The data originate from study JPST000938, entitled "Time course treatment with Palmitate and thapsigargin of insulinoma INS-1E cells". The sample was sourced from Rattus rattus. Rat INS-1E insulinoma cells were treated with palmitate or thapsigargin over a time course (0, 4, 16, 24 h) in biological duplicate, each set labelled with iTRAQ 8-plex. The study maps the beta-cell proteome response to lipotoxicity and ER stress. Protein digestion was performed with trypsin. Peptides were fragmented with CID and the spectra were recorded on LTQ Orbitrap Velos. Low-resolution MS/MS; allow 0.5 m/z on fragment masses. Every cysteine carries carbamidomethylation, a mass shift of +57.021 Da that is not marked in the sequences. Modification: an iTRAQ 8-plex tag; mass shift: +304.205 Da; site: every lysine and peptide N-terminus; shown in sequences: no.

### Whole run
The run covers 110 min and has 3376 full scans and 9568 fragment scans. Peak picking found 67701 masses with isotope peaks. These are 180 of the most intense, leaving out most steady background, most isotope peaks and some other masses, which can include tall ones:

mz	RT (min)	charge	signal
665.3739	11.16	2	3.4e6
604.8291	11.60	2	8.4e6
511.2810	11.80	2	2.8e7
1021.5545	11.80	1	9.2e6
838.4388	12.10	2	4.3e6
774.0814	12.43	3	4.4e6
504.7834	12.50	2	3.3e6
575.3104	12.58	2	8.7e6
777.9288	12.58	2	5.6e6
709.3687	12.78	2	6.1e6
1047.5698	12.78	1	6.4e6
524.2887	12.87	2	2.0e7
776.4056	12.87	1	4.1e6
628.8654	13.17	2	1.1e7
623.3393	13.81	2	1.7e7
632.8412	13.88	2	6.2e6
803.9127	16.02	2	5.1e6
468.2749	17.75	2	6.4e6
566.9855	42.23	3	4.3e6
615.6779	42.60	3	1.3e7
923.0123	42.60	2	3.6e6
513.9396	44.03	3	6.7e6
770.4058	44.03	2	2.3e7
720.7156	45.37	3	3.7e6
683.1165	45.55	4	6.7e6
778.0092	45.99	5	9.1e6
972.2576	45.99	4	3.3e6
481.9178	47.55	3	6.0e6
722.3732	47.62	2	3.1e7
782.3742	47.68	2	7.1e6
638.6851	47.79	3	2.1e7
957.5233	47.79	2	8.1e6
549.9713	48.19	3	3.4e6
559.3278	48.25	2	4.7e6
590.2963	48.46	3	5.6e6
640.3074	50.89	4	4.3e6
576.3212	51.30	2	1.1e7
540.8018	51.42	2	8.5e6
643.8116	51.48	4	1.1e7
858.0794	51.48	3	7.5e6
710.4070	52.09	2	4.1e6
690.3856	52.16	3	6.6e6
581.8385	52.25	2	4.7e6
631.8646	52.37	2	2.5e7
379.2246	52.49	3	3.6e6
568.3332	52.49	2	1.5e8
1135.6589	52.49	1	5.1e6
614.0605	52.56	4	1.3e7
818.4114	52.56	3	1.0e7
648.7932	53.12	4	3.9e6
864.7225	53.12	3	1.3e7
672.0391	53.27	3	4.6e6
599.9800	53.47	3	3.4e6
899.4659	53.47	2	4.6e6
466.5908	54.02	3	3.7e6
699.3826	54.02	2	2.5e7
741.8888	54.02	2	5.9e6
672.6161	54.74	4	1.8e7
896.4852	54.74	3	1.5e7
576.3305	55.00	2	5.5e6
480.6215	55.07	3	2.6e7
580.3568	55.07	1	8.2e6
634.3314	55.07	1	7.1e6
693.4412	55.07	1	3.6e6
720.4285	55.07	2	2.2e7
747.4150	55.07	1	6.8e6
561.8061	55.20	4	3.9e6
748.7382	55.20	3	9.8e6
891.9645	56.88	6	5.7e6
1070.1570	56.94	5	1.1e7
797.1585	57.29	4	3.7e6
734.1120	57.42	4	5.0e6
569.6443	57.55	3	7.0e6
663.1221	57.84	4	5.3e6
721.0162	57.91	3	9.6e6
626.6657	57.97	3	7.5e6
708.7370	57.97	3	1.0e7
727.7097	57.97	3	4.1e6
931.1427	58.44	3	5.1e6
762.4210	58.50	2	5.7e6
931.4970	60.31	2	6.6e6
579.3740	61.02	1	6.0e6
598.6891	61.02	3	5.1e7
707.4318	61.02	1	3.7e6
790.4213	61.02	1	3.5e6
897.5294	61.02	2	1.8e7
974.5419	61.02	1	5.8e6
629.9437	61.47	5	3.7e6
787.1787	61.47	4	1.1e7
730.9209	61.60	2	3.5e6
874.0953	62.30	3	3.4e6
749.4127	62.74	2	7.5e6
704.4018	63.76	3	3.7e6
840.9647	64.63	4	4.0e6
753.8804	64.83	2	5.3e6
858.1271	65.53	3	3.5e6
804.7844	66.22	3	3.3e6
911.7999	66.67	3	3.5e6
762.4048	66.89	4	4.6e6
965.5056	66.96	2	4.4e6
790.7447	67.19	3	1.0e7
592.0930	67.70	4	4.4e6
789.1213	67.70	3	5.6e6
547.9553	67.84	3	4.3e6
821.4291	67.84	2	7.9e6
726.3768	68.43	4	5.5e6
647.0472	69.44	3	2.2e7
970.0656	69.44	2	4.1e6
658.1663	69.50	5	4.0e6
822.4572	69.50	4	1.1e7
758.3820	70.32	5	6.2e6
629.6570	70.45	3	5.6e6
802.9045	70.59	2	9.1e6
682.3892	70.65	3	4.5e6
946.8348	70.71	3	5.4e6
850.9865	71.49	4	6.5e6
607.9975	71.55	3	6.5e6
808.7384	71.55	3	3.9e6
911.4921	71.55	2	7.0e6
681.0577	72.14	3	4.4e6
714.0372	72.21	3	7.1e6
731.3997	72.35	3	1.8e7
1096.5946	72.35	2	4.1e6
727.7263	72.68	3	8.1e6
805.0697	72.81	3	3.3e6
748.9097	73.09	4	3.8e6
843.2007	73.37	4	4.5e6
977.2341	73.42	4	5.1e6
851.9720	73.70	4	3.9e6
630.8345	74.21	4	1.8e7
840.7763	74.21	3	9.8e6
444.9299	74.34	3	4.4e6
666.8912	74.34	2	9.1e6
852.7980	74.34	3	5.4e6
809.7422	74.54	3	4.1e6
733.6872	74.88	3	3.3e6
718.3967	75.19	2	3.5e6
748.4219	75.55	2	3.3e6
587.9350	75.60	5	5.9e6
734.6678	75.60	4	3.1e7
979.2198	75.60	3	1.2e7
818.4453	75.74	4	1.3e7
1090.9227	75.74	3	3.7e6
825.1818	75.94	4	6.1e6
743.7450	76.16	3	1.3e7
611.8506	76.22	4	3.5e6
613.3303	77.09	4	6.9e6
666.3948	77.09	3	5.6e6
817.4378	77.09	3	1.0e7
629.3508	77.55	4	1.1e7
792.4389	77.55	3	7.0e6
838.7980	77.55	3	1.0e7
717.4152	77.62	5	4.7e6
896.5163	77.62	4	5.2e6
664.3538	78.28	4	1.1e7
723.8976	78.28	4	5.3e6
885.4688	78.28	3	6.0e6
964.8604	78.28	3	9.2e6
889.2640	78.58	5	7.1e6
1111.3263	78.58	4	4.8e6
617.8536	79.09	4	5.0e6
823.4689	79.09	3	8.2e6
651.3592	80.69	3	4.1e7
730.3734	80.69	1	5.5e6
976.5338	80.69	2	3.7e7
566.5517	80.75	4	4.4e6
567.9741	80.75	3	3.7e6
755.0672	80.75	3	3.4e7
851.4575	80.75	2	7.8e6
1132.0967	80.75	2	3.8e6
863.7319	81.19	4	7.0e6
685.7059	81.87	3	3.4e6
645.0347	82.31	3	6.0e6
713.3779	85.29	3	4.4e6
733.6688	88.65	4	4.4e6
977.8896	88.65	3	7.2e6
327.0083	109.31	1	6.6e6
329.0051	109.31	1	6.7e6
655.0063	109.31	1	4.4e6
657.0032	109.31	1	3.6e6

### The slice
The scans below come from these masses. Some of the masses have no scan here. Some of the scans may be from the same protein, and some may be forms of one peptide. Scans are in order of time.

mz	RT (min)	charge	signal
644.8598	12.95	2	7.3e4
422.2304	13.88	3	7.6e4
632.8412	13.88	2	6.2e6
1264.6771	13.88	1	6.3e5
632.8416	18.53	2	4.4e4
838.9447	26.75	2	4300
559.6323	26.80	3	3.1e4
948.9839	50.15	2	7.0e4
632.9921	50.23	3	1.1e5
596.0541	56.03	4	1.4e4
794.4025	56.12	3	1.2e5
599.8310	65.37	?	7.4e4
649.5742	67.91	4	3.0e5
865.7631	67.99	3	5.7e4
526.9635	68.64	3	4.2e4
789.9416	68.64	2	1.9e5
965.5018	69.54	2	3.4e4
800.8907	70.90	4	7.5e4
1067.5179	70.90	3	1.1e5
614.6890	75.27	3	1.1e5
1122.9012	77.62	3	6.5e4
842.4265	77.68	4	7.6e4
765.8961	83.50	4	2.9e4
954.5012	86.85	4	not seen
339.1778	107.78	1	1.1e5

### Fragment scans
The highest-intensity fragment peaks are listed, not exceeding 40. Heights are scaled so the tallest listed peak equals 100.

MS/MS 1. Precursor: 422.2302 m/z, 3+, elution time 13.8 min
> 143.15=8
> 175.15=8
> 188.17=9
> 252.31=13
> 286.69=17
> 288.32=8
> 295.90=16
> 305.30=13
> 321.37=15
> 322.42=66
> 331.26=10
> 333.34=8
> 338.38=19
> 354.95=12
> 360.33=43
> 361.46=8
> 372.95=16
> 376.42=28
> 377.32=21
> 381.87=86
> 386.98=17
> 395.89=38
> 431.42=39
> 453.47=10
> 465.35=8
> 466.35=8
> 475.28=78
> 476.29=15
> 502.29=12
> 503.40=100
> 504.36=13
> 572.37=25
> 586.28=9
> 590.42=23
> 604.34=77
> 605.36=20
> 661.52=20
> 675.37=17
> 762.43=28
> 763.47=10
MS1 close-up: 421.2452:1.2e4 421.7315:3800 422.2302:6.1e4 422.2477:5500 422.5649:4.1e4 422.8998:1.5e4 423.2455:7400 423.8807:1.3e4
Sequences that fit:
  VVSAEDGQR, 0.99
Annotation:
y1 175.15
y3 360.33
y4 475.28
y5 604.34
y6 675.37
y6(2+) 338.38
y7 762.43
y7(2+) 381.87
y8(2+) 431.42
b2 503.40
b3 590.42
b4 661.52
b4(2+) 331.26
b5(2+) 395.89
b6(2+) 453.47
y5-H2O 586.28
b4-H2O(2+) 322.42
b5-H2O(2+) 386.98
a1 376.42
y3 M+1 361.46
y4 M+1 476.29
b2 M+1 504.36
y5 M+1 605.36
y7 M+1 763.47

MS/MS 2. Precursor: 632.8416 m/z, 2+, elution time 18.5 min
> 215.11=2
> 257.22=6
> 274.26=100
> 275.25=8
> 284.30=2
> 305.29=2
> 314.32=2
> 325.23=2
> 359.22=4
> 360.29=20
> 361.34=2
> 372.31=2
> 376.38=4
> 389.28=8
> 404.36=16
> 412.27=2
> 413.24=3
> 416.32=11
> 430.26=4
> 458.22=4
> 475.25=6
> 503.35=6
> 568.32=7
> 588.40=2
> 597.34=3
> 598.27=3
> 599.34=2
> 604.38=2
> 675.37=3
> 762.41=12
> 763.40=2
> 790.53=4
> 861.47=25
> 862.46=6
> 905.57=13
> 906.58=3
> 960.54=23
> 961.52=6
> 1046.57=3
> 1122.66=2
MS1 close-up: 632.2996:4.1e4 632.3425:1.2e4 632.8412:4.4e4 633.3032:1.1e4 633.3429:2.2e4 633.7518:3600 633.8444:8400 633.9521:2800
The same neutral mass as scan 1, at another charge, but 5 min later. Recurring here: scan 1's b2, y3, y4, y5, y6 and y7.
Sequences that fit:
  VVSAEDGQR, 0.99
Annotation:
y3 360.29
y4 475.25
y5 604.38
y6 675.37
y7 762.41
y8 861.47
b1 404.36
b2 503.35
b5 790.53
b6 905.57
y4-NH3 458.22
a1 376.38
y3 M+1 361.34
y7 M+1 763.40
y8 M+1 862.46
b6 M+1 906.58

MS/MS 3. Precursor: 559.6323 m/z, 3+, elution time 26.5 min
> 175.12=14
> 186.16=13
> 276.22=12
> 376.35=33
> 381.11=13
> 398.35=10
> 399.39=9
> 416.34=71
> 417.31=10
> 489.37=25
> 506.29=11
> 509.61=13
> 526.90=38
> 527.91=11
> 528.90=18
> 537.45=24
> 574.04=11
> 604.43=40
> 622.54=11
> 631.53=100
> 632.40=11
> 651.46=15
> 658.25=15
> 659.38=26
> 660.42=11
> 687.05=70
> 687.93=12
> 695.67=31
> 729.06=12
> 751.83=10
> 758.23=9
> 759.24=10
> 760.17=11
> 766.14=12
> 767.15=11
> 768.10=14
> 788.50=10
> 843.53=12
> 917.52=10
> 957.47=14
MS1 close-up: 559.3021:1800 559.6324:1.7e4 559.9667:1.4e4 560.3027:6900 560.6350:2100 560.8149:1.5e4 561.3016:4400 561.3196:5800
Sequences that fit:
  ALDREEQDQLR, 0.99
Annotation:
y1 175.12
y3 416.34
y5 659.38
y6 788.50
y7 917.52
y8(2+) 537.45
y10(2+) 651.46
b1 376.35
b2 489.37
b3 604.43
b7(2+) 574.04
b8(2+) 631.53
b9(2+) 695.67
b10(2+) 751.83
y3-H2O 398.35
b8-H2O(2+) 622.54
y3 M+1 417.31
y5 M+1 660.42

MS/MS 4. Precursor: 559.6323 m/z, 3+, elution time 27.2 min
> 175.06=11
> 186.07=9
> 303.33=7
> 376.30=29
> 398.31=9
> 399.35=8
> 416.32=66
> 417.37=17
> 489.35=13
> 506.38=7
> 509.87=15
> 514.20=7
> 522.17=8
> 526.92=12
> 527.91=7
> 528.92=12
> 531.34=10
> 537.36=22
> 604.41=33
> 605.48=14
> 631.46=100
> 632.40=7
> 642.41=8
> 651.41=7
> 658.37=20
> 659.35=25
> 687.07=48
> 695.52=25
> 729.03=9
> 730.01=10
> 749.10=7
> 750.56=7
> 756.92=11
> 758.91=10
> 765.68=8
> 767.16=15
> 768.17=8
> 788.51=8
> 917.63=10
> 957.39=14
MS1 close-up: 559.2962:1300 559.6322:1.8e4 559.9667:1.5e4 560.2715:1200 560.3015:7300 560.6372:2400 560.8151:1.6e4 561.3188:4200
The same precursor as scan 3. Recurring here: that scan's b8(2+), b9(2+), y1, y3, y5, y6, y8(2+) and y10(2+).
Sequences that fit:
  ALDREEQDQLR, 0.99
Annotation:
y1 175.06
y3 416.32
y4 531.34
y5 659.35
y6 788.51
y8(2+) 537.36
y10(2+) 651.41
b1 376.30
b2 489.35
b3 604.41
b6(2+) 509.87
b8(2+) 631.46
b9(2+) 695.52
y3-H2O 398.31
y3 M+1 417.37
b3 M+1 605.48

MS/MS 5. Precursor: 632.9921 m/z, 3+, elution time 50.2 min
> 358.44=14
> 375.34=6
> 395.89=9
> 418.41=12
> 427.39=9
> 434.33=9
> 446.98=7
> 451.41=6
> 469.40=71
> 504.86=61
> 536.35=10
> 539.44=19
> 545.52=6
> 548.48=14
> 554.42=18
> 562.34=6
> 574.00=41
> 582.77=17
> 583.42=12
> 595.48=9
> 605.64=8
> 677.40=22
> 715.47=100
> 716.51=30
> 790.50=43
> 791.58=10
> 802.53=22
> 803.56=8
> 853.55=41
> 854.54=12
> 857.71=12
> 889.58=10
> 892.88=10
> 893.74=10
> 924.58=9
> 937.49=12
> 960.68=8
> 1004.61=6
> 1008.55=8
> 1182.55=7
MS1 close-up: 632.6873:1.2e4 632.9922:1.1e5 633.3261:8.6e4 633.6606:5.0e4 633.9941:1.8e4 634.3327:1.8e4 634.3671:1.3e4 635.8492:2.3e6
Sequences that fit:
  EQDIM(ox)ASSPSLSGVR, 0.99
Annotation:
y4 418.41
y7 715.47
y7(2+) 358.44
y8 802.53
y9 889.58
y10 960.68
y11(2+) 554.42
b1 434.33
b2 562.34
b3 677.40
b4 790.50
b4(2+) 395.89
b5 937.49
b5(2+) 469.40
b6 1008.55
b6(2+) 504.86
b7(2+) 548.48
b8 1182.55
b7-H2O(2+) 539.44
b8-H2O(2+) 582.77
y7 M+1 716.51
b4 M+1 791.58
y8 M+1 803.56

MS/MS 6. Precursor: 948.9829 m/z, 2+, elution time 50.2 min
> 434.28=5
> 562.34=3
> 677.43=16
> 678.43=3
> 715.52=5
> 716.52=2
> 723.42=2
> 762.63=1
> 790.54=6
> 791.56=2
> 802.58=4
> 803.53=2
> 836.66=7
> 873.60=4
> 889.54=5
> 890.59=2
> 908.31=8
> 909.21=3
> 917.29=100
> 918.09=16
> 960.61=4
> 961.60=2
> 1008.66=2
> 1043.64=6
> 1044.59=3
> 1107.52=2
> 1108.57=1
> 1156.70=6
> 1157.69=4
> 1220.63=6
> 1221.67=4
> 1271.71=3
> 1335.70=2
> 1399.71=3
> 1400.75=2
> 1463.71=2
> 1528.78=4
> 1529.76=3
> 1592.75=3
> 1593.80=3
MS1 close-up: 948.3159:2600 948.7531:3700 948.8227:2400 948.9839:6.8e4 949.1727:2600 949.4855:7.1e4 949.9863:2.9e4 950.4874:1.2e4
Same neutral mass as scan 5, at another charge and at about the same time. Shared peaks include that scan's b2, b3, b4, b6, y7, y8, y9 and y10.
Sequences that fit:
  EQDIM(ox)ASSPSLSGVR, 0.99
Annotation:
y7 715.52
y8 802.58
y9 889.54
y10 960.61
y11 1107.52
y12 1220.63
y13 1335.70
y14 1463.71
b1 434.28
b2 562.34
b3 677.43
b4 790.54
b6 1008.66
b3 M+1 678.43
y7 M+1 716.52
b4 M+1 791.56
y8 M+1 803.53
y9 M+1 890.59
y10 M+1 961.60
y11 M+1 1108.57
y12 M+1 1221.67

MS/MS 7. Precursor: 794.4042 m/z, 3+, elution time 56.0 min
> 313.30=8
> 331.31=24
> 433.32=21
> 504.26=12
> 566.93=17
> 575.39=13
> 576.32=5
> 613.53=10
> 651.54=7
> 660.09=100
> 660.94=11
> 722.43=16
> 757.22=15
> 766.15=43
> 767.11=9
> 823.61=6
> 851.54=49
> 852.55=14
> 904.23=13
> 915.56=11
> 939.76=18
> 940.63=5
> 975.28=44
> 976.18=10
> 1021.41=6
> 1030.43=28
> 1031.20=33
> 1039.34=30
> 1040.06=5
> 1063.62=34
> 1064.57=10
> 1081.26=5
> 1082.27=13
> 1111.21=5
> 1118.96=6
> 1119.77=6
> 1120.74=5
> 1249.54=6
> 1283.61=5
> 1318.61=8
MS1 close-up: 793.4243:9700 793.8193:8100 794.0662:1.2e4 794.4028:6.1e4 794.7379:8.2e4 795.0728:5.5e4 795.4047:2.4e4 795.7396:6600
Sequences that fit:
  QAAFEPDGESLGTGLSADRR, 0.90
Annotation:
y2 331.31
y11(2+) 566.93
y13(2+) 660.09
y15(2+) 766.15
y17(2+) 904.23
y18(2+) 939.76
y19(2+) 975.28
b1 433.32
b2 504.26
b3 575.39
b4 722.43
b5 851.54
b7 1063.62
b9 1249.54
y2-H2O 313.30
y9-NH3 915.56
b3 M+1 576.32
b5 M+1 852.55
b7 M+1 1064.57

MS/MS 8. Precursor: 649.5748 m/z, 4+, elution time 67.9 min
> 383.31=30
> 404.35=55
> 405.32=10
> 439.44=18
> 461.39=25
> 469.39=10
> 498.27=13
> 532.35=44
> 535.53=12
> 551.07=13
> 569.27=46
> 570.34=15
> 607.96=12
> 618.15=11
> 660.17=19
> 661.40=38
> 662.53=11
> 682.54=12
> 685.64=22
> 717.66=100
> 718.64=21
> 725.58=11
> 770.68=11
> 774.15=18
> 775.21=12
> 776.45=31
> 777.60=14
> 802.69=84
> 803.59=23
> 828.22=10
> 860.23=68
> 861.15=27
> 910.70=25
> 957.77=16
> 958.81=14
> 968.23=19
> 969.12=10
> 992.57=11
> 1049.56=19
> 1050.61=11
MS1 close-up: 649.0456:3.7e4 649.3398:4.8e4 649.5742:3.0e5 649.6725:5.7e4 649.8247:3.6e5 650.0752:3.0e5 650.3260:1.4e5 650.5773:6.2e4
Sequences that fit:
  VGAEDTDGIDM(ox)AYRVLADHAR, 0.99
Annotation:
y3 383.31
y4 498.27
y5 569.27
y6 682.54
y8(2+) 469.39
y9(2+) 551.07
y11(2+) 660.17
y12(2+) 717.66
y13(2+) 774.15
y14(2+) 802.69
y14(3+) 535.53
y15(2+) 860.23
y16(2+) 910.70
y17(2+) 968.23
b1 404.35
b2 461.39
b3 532.35
b4 661.40
b5 776.45
b7 992.57
b8 1049.56
b15(2+) 957.77
b1 M+1 405.32
y5 M+1 570.34
b4 M+1 662.53
b5 M+1 777.60
b8 M+1 1050.61

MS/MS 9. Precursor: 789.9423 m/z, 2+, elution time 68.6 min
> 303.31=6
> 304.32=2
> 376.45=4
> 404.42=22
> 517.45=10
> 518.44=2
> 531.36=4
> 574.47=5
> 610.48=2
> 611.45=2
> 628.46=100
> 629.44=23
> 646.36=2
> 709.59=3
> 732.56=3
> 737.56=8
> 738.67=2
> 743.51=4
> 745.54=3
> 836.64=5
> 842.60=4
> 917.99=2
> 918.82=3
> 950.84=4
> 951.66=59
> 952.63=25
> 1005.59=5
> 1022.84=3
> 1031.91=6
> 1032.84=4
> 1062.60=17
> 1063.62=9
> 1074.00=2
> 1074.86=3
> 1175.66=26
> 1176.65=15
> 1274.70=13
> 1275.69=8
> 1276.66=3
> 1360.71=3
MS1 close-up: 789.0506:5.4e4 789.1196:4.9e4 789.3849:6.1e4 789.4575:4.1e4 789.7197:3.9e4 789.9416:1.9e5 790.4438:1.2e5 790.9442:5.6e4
Sequences that fit:
  VLGYVDPVEAGR, 0.99
Annotation:
y3 303.31
y5 531.36
y6 628.46
y7 743.51
y8 842.60
y9 1005.59
y10 1062.60
y11 1175.66
b1 404.42
b2 517.45
b3 574.47
b4 737.56
b5 836.64
b6 951.66
y6-H2O 610.48
y6-NH3 611.45
a1 376.45
a4 709.59
b2 M+1 518.44
y6 M+1 629.44
b4 M+1 738.67
b6 M+1 952.63
y10 M+1 1063.62
y11 M+1 1176.65

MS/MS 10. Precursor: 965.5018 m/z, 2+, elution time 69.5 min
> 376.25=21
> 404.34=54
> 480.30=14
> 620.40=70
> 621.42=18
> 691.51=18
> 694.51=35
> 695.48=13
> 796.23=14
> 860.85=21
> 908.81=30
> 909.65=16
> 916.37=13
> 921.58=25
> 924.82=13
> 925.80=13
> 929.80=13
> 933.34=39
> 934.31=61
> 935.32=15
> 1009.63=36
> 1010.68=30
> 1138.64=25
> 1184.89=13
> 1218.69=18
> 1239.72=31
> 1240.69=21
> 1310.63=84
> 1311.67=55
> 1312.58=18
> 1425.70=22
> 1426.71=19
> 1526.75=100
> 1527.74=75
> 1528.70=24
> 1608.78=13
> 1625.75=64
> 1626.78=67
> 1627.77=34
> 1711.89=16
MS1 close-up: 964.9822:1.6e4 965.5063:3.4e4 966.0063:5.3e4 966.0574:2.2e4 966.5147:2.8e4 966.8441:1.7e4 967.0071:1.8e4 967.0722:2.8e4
Sequences that fit:
  VTDATETTITISW(diox)R, 0.85
Annotation:
y3 480.30
y5 694.51
y7 908.81
y8 1009.63
y9 1138.64
y10 1239.72
y11 1310.63
y12 1425.70
y13 1526.75
b1 404.34
b3 620.40
b4 691.51
b6 921.58
b9-H2O 1218.69
y2-NH3 or a1 376.25
b3 M+1 621.42
y5 M+1 695.48
y7 M+1 909.65
y8 M+1 1010.68
y10 M+1 1240.69
y11 M+1 1311.67
y12 M+1 1426.71
y13 M+1 1527.74

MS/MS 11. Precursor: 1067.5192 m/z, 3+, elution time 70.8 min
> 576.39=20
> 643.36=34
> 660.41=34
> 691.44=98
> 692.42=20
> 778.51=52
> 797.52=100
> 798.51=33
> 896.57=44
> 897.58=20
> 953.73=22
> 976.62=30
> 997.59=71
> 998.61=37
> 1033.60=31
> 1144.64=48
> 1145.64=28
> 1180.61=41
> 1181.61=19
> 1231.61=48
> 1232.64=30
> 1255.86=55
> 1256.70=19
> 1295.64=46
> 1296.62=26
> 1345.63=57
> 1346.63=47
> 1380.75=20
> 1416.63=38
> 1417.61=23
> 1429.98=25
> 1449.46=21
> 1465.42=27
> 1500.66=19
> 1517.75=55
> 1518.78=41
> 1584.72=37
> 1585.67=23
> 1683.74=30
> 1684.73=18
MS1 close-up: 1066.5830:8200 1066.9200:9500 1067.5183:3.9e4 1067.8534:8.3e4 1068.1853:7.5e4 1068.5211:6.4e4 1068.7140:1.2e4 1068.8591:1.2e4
Sequences that fit:
  TGLDSPTGFDSSDVTANSFTVHW(diox)VAPR, 0.85
Annotation:
y5 660.41
y6 797.52
y7 896.57
y8 997.59
y9 1144.64
y10 1231.61
y11 1345.63
y12 1416.63
y13 1517.75
y17(2+) 953.73
y23(2+) 1255.86
b3 576.39
b4 691.44
b5 778.51
b8 1033.60
b9 1180.61
b10 1295.64
b13 1584.72
b14 1683.74
b24(2+) 1429.98
b25(2+) 1465.42
y5-NH3 643.36
b7 or b17-H2O(2+) 976.62
b4 M+1 692.42
y6 M+1 798.51
y7 M+1 897.58
y8 M+1 998.61
y9 M+1 1145.64
b9 M+1 1181.61
y10 M+1 1232.64
b10 M+1 1296.62
y11 M+1 1346.63
y12 M+1 1417.61
y13 M+1 1518.78
b13 M+1 1585.67
b14 M+1 1684.73

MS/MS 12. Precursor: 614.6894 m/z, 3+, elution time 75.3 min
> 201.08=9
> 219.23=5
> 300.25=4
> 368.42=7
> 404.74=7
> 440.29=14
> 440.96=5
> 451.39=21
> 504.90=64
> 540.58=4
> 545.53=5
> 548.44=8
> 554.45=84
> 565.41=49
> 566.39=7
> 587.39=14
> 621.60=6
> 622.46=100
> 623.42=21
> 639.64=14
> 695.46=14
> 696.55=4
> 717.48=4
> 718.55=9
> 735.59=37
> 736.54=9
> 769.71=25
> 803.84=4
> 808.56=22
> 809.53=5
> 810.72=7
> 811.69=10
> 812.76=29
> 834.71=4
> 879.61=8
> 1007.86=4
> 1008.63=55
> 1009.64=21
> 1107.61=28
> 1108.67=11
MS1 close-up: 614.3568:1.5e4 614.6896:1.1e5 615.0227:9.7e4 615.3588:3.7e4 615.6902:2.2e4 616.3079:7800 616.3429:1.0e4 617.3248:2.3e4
Sequences that fit:
  DFGAIAEVIGNK, 0.99
Annotation:
y1 451.39
y2 565.41
y3 622.46
y4 735.59
y4(2+) 368.42
y5 834.71
b4 695.46
b5 808.56
b6 879.61
b6(2+) 440.29
b7 1008.63
b7(2+) 504.90
b8 1107.61
b8(2+) 554.45
b10(2+) 639.64
y2-NH3 548.44
y4-H2O 717.48
y4-NH3 718.55
b8-H2O(2+) 545.53
y2 M+1 566.39
y3 M+1 623.42
y4 M+1 736.54
b5 M+1 809.53
b7 M+1 1009.64
b8 M+1 1108.67

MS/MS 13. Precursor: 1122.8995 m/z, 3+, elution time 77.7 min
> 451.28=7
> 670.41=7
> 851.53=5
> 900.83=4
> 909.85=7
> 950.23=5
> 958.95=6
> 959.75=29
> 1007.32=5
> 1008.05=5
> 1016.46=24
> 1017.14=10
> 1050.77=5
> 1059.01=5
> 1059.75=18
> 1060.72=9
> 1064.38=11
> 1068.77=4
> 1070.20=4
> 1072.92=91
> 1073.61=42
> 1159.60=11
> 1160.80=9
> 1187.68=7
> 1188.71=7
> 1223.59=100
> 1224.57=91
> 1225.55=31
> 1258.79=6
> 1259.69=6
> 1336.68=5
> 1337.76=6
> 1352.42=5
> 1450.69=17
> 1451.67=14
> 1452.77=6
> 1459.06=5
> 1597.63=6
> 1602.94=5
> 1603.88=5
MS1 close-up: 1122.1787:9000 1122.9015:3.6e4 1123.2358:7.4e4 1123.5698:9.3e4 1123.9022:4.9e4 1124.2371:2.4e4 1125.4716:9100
Sequences that fit:
  HLDYLIQATNETNVNIPQM(ox)ADTLFER, 0.90
Annotation:
y3 451.28
y7 851.53
y10 1223.59
y11 1336.68
y12 1450.69
b3 670.41
b6 1059.75
b7 1187.68
b11 1602.94
b14(2+) 958.95
b15(2+) 1016.46
b16(2+) 1072.92
b23(2+) 1459.06
b14-H2O(2+) 950.23
b6 M+1 1060.72
b7 M+1 1188.71
y10 M+1 1224.57
y12 M+1 1451.67
b11 M+1 1603.88

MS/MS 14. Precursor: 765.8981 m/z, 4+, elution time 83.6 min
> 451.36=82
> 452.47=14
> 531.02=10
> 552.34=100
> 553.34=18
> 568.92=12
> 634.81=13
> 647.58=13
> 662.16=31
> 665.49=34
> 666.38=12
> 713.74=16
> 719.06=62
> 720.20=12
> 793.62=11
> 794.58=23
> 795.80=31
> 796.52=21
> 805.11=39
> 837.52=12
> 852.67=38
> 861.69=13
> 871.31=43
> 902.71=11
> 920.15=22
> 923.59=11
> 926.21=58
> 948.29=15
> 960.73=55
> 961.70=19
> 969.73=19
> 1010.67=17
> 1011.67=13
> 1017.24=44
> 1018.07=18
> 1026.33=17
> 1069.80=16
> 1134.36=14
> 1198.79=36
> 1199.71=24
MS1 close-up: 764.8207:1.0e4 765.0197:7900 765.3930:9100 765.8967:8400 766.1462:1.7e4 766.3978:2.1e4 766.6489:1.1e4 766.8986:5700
Sequences that fit:
  EHGFENSM(ox)ALATIESISEELTK, 0.99
Annotation:
y1 451.36
y2 552.34
y3 665.49
y4 794.58
y5 923.59
y6 1010.67
b10(2+) 719.06
b12(2+) 805.11
b13(2+) 861.69
b14(2+) 926.21
b16(2+) 1026.33
b17(2+) 1069.80
b18(2+) 1134.36
b19(2+) 1198.79
b13-H2O(2+) 852.67
b15-H2O(2+) 960.73
b16-H2O(2+) 1017.24
b15(2+) or y15-H2O(2+) 969.73
y1 M+1 452.47
y2 M+1 553.34
y3 M+1 666.38
y6 M+1 1011.67

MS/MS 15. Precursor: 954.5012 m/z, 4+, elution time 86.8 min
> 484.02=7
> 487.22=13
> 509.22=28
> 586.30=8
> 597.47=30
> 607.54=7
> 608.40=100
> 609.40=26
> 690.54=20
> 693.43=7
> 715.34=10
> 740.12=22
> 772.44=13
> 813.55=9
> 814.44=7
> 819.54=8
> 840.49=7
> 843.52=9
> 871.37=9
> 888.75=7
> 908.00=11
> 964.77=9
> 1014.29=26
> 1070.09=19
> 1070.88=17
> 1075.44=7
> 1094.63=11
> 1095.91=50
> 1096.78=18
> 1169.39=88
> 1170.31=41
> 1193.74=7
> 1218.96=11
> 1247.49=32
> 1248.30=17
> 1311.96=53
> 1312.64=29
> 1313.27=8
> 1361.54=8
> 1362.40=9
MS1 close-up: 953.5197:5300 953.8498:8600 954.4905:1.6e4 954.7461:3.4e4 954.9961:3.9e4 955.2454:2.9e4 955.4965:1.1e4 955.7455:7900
Sequences that fit:
  GFVPNM(ox)QVEGVFYVNDALEKLM(ox)FEELR, 0.90
Annotation:
y5 693.43
y6 840.49
y13(2+) 964.77
y14(2+) 1014.29
y15(2+) 1095.91
y16(2+) 1169.39
y17(2+) 1218.96
y18(2+) 1247.49
y19(2+) 1311.96
y24(3+) 1070.09
b2 509.22
b3 608.40
b5 819.54
b6(2+) 484.02
b8 1193.74
b8(2+) 597.47
b10(2+) 690.54
b11(2+) 740.12
b7 or b17(2+) 1094.63
b3 M+1 609.40

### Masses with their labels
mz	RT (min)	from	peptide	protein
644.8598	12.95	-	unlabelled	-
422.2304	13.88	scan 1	VVSAEDGQR	Rab3d
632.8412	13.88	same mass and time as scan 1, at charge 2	VVSAEDGQR	Rab3d
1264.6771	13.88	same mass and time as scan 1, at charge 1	VVSAEDGQR	Rab3d
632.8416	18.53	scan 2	VVSAEDGQR	Rab3d
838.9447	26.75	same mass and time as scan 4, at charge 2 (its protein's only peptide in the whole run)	ALDREEQDQLR	Pcdhb13 (rests on one peptide)
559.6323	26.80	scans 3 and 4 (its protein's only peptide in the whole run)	ALDREEQDQLR	Pcdhb13 (rests on one peptide)
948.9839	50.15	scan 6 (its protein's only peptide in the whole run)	EQDIM(ox)ASSPSLSGVR	Prim2 (rests on one peptide)
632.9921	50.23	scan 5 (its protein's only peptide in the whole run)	EQDIM(ox)ASSPSLSGVR	Prim2 (rests on one peptide)
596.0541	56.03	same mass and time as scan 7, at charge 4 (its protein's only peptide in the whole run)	QAAFEPDGESLGTGLSADRR	Elmo3 (rests on one peptide)
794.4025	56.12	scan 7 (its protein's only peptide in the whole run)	QAAFEPDGESLGTGLSADRR	Elmo3 (rests on one peptide)
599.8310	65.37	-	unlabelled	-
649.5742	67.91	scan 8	VGAEDTDGIDM(ox)AYRVLADHAR	Aars1
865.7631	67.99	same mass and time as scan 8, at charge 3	VGAEDTDGIDM(ox)AYRVLADHAR	Aars1
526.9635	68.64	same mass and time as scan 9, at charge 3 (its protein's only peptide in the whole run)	VLGYVDPVEAGR	Ficd (rests on one peptide)
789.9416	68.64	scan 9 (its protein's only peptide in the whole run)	VLGYVDPVEAGR	Ficd (rests on one peptide)
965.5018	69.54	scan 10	VTDATETTITISW(diox)R	Fn1
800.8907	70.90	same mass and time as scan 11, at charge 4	TGLDSPTGFDSSDVTANSFTVHW(diox)VAPR	Fn1
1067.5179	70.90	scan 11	TGLDSPTGFDSSDVTANSFTVHW(diox)VAPR	Fn1
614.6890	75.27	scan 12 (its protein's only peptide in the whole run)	DFGAIAEVIGNK	Rcor2 (rests on one peptide)
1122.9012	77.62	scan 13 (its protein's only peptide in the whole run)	HLDYLIQATNETNVNIPQM(ox)ADTLFER	Snap91 (rests on one peptide)
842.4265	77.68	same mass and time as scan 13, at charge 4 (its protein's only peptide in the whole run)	HLDYLIQATNETNVNIPQM(ox)ADTLFER	Snap91 (rests on one peptide)
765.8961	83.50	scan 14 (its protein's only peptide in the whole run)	EHGFENSM(ox)ALATIESISEELTK	Sytl5 (rests on one peptide)
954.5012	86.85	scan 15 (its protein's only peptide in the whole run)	GFVPNM(ox)QVEGVFYVNDALEKLM(ox)FEELR	Rtcb (rests on one peptide)
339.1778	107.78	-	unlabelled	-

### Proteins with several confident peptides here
- Scans 10 and 11: 2 peptides of Fibronectin (Fn1, P04937, Rattus norvegicus). These scans cover residues 1446-1472 and 1912-1925 of its 2477 residues.